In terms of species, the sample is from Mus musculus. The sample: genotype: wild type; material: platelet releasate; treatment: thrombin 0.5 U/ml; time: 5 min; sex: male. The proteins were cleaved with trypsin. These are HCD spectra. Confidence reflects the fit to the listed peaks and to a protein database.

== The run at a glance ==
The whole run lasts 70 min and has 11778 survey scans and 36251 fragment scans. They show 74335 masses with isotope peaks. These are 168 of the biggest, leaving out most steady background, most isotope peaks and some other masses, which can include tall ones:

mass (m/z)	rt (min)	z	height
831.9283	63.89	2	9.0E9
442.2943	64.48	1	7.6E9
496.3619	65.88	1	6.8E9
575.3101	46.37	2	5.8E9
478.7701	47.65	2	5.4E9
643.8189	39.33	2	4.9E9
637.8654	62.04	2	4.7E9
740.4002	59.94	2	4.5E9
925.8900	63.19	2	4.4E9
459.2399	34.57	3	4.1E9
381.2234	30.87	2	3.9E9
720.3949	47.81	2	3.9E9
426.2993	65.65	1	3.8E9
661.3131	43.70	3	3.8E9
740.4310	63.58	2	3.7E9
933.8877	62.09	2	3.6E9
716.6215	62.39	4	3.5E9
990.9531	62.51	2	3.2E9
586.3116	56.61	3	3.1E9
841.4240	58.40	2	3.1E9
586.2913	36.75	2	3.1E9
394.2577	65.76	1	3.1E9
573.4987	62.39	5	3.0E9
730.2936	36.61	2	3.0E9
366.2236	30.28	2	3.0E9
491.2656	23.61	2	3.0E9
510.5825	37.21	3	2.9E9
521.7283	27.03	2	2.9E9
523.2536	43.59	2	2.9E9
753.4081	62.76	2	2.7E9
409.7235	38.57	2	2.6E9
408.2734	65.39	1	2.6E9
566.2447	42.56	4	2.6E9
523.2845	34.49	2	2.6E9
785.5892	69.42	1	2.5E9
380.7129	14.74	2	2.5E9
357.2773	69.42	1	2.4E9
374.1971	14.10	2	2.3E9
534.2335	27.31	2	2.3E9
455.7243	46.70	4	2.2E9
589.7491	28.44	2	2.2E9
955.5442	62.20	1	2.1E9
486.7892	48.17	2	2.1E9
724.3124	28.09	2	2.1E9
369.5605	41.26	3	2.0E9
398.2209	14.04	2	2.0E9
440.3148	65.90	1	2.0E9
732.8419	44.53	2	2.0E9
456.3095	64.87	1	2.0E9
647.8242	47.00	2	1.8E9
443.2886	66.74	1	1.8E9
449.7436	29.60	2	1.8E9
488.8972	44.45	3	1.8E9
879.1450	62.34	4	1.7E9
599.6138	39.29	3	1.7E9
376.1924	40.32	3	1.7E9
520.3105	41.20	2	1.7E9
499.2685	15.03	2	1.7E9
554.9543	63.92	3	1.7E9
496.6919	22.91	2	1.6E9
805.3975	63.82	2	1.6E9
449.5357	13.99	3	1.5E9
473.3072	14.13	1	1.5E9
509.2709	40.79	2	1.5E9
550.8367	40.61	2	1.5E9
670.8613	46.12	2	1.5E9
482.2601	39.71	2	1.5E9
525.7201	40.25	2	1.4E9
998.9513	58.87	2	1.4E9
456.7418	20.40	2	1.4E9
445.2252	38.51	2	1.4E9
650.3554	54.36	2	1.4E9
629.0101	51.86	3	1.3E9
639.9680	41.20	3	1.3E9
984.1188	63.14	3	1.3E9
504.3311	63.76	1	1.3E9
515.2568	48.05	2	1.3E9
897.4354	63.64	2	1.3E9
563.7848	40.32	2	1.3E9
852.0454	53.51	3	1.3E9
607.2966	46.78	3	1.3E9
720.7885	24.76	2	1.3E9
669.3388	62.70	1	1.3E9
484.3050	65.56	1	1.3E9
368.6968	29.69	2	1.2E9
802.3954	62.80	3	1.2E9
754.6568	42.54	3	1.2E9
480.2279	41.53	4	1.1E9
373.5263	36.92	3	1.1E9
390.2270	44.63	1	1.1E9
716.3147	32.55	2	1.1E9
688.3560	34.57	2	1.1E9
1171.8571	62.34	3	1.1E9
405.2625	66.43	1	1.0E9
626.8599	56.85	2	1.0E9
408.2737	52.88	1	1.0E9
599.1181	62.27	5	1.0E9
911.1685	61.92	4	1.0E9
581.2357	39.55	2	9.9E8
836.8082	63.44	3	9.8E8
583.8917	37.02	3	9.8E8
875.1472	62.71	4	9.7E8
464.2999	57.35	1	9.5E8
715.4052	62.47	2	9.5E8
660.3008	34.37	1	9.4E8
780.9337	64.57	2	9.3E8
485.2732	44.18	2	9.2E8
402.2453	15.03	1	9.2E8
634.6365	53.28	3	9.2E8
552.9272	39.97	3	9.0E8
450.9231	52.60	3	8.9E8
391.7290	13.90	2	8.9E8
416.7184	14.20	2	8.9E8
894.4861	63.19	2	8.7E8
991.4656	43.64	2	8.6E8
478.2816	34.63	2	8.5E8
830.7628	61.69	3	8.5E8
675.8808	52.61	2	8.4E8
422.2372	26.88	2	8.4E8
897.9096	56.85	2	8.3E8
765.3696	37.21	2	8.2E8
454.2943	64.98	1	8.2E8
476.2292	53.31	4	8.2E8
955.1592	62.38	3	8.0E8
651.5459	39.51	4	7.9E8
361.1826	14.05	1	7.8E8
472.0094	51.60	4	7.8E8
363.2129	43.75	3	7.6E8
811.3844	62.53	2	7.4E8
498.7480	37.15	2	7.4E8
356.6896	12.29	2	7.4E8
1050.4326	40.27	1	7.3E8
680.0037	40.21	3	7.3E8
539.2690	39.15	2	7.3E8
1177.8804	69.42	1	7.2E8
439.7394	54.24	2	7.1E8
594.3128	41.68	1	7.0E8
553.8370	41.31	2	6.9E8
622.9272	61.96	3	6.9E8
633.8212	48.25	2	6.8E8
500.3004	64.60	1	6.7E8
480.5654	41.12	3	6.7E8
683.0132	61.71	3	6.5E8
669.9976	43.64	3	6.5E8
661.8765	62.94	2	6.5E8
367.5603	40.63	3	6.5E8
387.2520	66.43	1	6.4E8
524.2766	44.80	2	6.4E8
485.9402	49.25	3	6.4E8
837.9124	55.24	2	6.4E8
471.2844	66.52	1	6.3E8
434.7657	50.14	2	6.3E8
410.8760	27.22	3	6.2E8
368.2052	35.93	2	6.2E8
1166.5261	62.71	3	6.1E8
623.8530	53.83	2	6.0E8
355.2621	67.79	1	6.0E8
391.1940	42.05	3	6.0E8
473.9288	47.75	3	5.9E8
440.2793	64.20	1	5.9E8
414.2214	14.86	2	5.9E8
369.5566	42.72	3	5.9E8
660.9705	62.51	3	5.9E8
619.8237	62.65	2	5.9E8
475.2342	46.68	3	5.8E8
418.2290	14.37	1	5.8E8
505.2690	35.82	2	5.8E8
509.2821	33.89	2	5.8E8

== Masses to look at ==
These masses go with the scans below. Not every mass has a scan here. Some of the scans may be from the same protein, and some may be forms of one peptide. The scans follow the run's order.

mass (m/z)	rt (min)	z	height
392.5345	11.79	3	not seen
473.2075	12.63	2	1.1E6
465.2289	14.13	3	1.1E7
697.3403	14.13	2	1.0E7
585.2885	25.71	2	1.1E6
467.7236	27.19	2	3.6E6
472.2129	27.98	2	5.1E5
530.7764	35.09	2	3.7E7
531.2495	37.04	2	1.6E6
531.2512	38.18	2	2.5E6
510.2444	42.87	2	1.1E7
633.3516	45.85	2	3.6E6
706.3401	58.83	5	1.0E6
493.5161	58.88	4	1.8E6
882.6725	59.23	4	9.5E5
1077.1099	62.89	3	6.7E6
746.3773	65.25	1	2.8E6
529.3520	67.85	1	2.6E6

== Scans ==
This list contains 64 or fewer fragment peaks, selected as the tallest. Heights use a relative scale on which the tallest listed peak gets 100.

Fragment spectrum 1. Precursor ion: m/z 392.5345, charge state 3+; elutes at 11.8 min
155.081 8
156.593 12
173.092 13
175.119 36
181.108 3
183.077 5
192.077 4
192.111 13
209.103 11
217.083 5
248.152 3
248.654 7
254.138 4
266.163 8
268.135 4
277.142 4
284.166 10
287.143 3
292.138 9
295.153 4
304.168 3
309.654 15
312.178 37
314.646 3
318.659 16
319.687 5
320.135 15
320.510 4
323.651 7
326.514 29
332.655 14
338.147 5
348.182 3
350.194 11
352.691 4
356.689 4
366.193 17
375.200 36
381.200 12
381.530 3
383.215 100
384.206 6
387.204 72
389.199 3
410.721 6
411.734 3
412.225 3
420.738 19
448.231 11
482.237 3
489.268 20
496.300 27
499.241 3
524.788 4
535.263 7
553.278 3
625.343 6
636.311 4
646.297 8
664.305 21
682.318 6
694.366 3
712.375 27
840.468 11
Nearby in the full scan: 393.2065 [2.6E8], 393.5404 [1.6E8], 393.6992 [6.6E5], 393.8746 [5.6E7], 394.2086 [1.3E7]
Shortlist: unidentified

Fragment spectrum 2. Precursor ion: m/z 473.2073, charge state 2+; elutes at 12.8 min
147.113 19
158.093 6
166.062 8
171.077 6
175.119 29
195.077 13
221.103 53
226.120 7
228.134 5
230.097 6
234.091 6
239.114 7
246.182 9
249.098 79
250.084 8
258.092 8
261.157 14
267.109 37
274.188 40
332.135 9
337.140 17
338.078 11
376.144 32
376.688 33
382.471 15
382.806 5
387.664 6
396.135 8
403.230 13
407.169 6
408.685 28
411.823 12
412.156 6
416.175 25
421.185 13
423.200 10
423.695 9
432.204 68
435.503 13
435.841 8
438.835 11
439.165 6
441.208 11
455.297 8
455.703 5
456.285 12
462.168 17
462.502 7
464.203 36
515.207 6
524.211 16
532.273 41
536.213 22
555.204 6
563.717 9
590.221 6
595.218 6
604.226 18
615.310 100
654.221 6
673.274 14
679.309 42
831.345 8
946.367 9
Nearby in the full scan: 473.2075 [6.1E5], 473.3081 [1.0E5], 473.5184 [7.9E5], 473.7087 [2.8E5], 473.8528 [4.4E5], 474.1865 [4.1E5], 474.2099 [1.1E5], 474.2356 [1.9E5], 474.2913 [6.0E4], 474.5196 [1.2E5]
Shortlist:
#1 EHM(+15.99)EEVR	very high, 99%
Assignments: 175.119 y1, 274.188 y2, 403.230 y3, 532.273 y4, 679.309 y5, 408.685 y6^2, 267.109 b2, 158.093 y1-17, 615.310 y5-64, 376.688 y6-64^2, 249.098 b2-18, 396.135 b3-18, 654.221 b5-18, 239.114 a2, 441.208 precursor-64^2, 464.203 precursor-18^2
Another precursor seems to contribute: NPC(+57.02)TDGTHDC(+57.02)NK/3 at m/z 473.52, with 147.113 y1, 261.157 y2, 421.185 y3, 536.213 y4, 673.274 y5, 831.345 y7, 946.367 y8

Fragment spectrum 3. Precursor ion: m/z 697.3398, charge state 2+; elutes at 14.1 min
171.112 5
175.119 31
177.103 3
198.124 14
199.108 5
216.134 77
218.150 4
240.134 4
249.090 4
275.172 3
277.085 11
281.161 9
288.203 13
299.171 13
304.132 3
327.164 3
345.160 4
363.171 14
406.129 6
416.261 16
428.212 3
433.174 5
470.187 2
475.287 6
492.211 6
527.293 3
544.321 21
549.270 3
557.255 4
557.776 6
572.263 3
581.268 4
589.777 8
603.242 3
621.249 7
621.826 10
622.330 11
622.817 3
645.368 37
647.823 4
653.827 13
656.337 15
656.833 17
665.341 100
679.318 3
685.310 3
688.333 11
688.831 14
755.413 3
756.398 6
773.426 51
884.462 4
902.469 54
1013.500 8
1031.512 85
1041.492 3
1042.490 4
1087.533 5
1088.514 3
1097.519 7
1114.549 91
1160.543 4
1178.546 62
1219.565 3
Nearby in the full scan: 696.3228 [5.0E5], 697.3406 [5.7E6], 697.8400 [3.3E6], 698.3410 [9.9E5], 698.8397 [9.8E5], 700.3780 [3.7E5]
Shortlist:
#1 SKM(+15.99)EEQTQQIR	very high, 99%
Assignments: 175.119 y1, 288.203 y2, 416.261 y3, 544.321 y4, 645.368 y5, 773.426 y6, 902.469 y7, 1031.512 y8, 1178.546 y9, 589.777 y9^2, 653.827 y10^2, 216.134 b2, 363.171 b3, 492.211 b4, 621.249 b5, 1219.565 b10, 527.293 y4-17, 755.413 y6-18, 756.398 y6-17, 884.462 y7-18, 1013.500 y8-18, 1114.549 y9-64, 1160.543 y9-18, 557.776 y9-64^2, 581.268 y9-17^2, 621.826 y10-64^2, 198.124 b2-18, 199.108 b2-17, 299.171 b3-64, 345.160 b3-18, 428.212 b4-64, 557.255 b5-64, 603.242 b5-18, 665.341 precursor-64^2, 688.333 precursor-18^2, 688.831 precursor-17^2, 249.090 internal M(+15.99)E-28, 277.085 internal M(+15.99)E, 406.129 internal M(+15.99)EE, 622.330 y10-64^2 13C

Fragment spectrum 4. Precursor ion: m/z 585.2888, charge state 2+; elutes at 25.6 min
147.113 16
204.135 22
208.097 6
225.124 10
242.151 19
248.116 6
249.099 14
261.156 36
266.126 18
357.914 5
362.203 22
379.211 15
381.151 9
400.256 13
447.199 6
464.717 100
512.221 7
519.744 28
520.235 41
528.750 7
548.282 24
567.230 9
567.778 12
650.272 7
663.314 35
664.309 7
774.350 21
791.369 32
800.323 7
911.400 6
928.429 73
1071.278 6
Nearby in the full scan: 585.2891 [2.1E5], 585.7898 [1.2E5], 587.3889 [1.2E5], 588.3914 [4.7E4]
Shortlist: unidentified

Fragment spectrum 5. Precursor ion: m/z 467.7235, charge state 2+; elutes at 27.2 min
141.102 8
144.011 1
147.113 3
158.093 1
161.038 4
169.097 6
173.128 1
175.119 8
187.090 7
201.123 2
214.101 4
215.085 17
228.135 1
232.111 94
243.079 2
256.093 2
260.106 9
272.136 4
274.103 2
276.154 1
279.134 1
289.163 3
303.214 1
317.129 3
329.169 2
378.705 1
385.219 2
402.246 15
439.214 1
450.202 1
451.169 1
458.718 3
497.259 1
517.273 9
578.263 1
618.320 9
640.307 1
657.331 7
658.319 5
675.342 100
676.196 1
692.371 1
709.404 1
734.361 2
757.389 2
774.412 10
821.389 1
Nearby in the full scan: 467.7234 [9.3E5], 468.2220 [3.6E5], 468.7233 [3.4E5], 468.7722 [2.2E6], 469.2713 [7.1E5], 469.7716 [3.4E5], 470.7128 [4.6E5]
Shortlist:
#1 C(+57.02)VGTDLNR	very high, 99%
Assignments: 175.119 y1, 289.163 y2, 402.246 y3, 517.273 y4, 618.320 y5, 675.342 y6, 774.412 y7, 260.106 b2, 317.129 b3, 158.093 y1-17, 272.136 y2-17, 385.219 y3-17, 657.331 y6-18, 658.319 y6-17, 329.169 y6-18^2, 757.389 y7-17, 378.705 y7-18^2, 232.111 a2, 458.718 precursor-18^2, 228.135 internal LN, 256.093 internal GTD-18, 274.103 internal GTD

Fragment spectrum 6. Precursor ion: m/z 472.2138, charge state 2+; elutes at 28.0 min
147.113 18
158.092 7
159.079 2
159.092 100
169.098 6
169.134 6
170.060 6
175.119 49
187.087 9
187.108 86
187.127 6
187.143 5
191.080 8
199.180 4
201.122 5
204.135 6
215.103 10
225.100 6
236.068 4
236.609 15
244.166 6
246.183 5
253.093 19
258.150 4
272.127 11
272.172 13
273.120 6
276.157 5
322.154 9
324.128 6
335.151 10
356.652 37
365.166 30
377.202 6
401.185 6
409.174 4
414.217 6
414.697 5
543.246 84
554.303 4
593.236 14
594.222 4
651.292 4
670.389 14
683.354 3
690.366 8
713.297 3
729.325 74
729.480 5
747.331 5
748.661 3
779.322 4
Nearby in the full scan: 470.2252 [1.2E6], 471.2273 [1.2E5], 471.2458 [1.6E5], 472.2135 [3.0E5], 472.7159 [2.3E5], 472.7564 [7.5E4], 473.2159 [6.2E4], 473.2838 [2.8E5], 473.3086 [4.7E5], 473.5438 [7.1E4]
Shortlist:
#1 DVWAHC(+57.02)R	high, 85%
Assignments: 175.119 y1, 335.151 y2, 543.246 y4, 272.127 y4^2, 729.325 y5, 365.166 y5^2, 414.697 y6^2, 215.103 b2, 401.185 b3, 158.092 y1-17, 356.652 y5-17^2, 187.108 a2, 159.092 W immonium

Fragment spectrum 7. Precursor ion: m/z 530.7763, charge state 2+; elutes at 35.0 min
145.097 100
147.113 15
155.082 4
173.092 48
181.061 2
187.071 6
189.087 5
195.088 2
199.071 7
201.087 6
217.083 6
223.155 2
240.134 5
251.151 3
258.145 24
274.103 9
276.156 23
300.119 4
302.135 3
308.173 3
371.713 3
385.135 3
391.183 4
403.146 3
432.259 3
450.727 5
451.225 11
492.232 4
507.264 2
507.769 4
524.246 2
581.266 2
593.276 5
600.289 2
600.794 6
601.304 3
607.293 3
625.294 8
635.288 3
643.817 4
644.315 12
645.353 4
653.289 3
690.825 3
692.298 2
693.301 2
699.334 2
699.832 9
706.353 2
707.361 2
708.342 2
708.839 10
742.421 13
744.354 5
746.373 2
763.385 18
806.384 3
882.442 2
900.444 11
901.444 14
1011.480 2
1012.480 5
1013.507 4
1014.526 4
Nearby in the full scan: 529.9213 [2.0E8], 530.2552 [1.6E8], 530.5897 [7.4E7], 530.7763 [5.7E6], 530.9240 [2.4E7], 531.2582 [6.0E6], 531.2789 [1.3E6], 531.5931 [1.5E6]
Shortlist: no confident match

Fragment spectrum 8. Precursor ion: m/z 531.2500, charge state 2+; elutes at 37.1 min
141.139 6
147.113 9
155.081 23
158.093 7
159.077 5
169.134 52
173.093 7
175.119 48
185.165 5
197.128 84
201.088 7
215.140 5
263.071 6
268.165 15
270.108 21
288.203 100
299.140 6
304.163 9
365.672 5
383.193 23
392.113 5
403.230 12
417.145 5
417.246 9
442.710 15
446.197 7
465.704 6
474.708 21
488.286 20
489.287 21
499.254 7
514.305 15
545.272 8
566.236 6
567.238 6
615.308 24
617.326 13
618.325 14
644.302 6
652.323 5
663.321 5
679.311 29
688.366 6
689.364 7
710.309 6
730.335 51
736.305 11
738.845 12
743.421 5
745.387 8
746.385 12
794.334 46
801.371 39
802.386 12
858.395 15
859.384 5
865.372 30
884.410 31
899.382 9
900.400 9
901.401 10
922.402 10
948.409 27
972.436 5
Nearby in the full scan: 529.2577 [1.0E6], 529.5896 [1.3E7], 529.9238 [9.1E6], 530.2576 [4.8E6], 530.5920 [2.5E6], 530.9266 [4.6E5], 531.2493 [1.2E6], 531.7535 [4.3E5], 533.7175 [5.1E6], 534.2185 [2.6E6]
Shortlist:
#1 (+26.02)-LGADM(+15.99)EDLR	moderate, 70%
Assignments: 175.119 y1, 288.203 y2, 403.230 y3, 679.311 y5, 794.334 y6, 865.372 y7, 922.402 y8, 197.128 b2, 268.165 b3, 383.193 b4, 158.093 y1-17, 615.308 y5-64, 730.335 y6-64, 801.371 y7-64, 858.395 y8-64, 169.134 a2, 499.254 precursor-64^2, 263.071 internal DM(+15.99), 392.113 internal DM(+15.99)E

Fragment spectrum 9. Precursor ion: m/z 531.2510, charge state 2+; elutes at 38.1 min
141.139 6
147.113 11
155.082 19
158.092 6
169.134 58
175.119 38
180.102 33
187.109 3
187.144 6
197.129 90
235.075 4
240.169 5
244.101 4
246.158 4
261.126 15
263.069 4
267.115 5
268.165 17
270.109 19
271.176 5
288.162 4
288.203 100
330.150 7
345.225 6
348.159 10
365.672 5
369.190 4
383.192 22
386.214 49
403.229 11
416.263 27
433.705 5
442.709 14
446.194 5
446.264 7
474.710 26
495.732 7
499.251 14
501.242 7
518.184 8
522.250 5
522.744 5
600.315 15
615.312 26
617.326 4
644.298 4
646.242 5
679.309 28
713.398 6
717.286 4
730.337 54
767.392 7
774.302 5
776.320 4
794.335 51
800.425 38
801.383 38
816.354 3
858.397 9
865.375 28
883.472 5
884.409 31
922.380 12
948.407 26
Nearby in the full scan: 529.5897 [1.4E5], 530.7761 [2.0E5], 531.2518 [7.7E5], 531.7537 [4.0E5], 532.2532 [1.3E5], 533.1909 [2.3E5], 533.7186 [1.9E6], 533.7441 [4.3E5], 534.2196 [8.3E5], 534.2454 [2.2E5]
Shortlist: no reliable match

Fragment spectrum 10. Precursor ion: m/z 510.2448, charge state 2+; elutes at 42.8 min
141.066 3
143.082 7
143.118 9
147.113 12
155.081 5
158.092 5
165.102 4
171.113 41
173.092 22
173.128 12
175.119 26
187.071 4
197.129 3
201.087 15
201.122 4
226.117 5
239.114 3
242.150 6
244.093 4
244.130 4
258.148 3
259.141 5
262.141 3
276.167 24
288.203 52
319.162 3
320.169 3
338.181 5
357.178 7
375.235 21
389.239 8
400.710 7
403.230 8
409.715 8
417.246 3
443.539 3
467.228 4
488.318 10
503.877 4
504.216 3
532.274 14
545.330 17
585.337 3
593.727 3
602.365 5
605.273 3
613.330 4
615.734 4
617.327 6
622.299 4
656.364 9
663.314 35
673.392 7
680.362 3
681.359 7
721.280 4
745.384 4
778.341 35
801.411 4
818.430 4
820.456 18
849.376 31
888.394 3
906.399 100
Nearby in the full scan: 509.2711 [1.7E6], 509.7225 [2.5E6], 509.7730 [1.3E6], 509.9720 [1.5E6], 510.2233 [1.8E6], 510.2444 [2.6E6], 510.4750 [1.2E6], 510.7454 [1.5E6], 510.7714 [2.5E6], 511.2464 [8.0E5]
Shortlist:
#1 LGADMEDLR	very high, 99%
Assignments: 175.119 y1, 288.203 y2, 403.230 y3, 532.274 y4, 663.314 y5, 778.341 y6, 849.376 y7, 906.399 y8, 171.113 b2, 242.150 b3, 357.178 b4, 158.092 y1-17, 888.394 y8-18, 143.118 a2, 187.071 internal AD, 244.093 internal GAD

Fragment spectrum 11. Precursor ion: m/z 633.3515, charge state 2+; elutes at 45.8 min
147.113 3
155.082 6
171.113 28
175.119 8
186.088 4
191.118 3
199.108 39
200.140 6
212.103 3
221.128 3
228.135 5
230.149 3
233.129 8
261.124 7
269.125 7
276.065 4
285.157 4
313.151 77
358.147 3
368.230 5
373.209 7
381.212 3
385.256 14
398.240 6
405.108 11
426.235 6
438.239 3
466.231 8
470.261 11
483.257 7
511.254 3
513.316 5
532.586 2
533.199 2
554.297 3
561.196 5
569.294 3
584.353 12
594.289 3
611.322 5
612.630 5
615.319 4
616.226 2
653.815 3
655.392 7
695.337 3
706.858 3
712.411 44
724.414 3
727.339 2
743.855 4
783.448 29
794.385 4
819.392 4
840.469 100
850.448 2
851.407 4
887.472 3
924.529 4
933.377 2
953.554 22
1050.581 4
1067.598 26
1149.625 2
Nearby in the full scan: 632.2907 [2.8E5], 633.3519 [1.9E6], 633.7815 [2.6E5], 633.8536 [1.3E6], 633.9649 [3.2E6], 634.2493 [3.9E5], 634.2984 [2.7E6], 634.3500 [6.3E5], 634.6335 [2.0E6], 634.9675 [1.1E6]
Shortlist:
#1 (+26.02)-TANLGAGAAQPLR	moderate, 80%
Assignments: 175.119 y1, 385.256 y3, 513.316 y4, 584.353 y5, 655.392 y6, 712.411 y7, 783.448 y8, 840.469 y9, 953.554 y10, 1067.598 y11, 199.108 b2, 313.151 b3, 426.235 b4, 483.257 b5, 554.297 b6, 611.322 b7, 368.230 y3-17, 466.231 b5-17, 594.289 b7-17, 171.113 a2, 285.157 a3, 398.240 a4, 186.088 internal AN, 200.140 internal NL-28, 228.135 internal NL

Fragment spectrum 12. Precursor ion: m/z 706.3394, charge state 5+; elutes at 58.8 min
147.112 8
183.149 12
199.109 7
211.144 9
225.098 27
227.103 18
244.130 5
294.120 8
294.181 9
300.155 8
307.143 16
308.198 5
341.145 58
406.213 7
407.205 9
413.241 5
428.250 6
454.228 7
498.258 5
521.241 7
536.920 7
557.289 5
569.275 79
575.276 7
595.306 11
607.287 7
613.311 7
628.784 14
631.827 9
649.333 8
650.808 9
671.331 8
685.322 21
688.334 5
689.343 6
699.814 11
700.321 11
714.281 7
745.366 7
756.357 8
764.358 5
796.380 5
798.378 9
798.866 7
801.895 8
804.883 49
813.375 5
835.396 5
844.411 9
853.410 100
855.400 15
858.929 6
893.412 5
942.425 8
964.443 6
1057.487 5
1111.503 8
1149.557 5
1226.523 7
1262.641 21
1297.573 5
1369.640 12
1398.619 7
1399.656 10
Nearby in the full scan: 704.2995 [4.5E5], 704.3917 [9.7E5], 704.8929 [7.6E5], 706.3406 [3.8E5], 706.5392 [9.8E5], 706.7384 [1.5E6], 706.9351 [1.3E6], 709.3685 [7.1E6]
Shortlist: none found

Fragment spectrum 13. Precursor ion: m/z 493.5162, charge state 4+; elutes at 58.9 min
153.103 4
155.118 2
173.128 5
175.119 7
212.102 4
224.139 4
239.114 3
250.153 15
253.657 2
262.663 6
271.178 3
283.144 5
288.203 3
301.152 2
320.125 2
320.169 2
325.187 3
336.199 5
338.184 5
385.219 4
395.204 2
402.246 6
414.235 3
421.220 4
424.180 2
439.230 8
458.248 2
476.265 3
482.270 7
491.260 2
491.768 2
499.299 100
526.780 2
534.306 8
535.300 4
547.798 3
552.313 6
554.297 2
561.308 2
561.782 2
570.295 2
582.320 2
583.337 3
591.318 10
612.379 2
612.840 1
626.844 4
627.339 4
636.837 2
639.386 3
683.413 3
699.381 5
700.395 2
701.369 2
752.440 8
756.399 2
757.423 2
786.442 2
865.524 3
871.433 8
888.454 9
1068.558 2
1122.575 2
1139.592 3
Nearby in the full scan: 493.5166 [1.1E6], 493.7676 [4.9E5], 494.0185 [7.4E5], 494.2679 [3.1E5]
Shortlist: none found

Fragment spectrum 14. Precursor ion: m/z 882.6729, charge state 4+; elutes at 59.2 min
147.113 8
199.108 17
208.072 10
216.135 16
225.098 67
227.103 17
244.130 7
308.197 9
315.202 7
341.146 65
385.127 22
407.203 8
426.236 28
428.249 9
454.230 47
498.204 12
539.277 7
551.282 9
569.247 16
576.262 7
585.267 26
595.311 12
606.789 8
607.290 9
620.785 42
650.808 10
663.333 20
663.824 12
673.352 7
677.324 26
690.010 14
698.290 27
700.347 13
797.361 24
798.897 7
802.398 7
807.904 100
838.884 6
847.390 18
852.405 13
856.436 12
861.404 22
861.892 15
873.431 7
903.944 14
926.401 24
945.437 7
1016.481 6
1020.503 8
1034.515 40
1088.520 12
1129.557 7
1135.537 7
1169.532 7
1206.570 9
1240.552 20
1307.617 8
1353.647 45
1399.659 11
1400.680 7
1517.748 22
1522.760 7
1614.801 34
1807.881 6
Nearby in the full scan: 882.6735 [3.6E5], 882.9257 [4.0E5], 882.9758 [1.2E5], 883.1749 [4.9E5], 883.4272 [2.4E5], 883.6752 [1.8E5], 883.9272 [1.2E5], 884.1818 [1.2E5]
Shortlist:
#1 SHC(+57.02)IAEVEKDAIPENLP(+15.99)PLTADFAEDKDVC(+57.02)K	very low, 15%
#2 SHC(+57.02)IAEVEKDAIPENLPP(+15.99)LTADFAEDKDVC(+57.02)K	very low, 15%
The fragments leave the site open.
Assignments for the leading candidate: 147.113 y1, 861.404 y15^2, 225.098 b2, 385.127 b3, 498.204 b4, 569.247 b5, 698.290 b6, 797.361 b7, 926.401 b8, 1169.532 b10, 585.267 b10^2, 1240.552 b11, 620.785 b11^2, 1353.647 b12, 677.324 b12^2, 847.390 b15^2, 903.944 b16^2, 852.405 y15-18^2, 1135.537 y20-18^2, 576.262 b10-18^2, 838.884 b15-17^2, 341.146 internal PEN, 428.249 internal KDAI, 454.230 internal IPEN

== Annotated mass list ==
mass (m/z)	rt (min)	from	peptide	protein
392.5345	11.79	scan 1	no label	-
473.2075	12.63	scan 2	EHM(+15.99)EEVR	Apoe
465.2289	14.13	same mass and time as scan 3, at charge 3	SKM(+15.99)EEQTQQIR	Apoe
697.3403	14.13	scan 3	SKM(+15.99)EEQTQQIR	Apoe
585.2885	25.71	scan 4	no label	-
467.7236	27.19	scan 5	C(+57.02)VGTDLNR	Cpb2
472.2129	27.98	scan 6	DVWAHC(+57.02)R	Spp2
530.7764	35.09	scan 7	no label	-
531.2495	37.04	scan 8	(+26.02)-LGADM(+15.99)EDLR (uncertain)	Apoe, if the peptide is right
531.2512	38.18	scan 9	no label	-
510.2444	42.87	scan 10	LGADMEDLR	Apoe
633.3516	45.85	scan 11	(+26.02)-TANLGAGAAQPLR (uncertain)	Apoe, if the peptide is right
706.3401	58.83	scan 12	no label	-
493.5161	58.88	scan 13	no label	-
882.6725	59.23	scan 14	SHC(+57.02)IAEVEKDAIPENLP(+15.99)PLTADFAEDKDVC(+57.02)K (only a guess)	ALB of Bos taurus, a contaminant, if the peptide is right
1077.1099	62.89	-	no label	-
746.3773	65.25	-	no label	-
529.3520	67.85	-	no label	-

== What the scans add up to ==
- Scans 2, 3 and 10: 3 peptides of Apolipoprotein E (Apoe, P08226). These scans cover residues 114-122 and 244-261 of its 311 residues. Scans 8 and 11 may belong here too.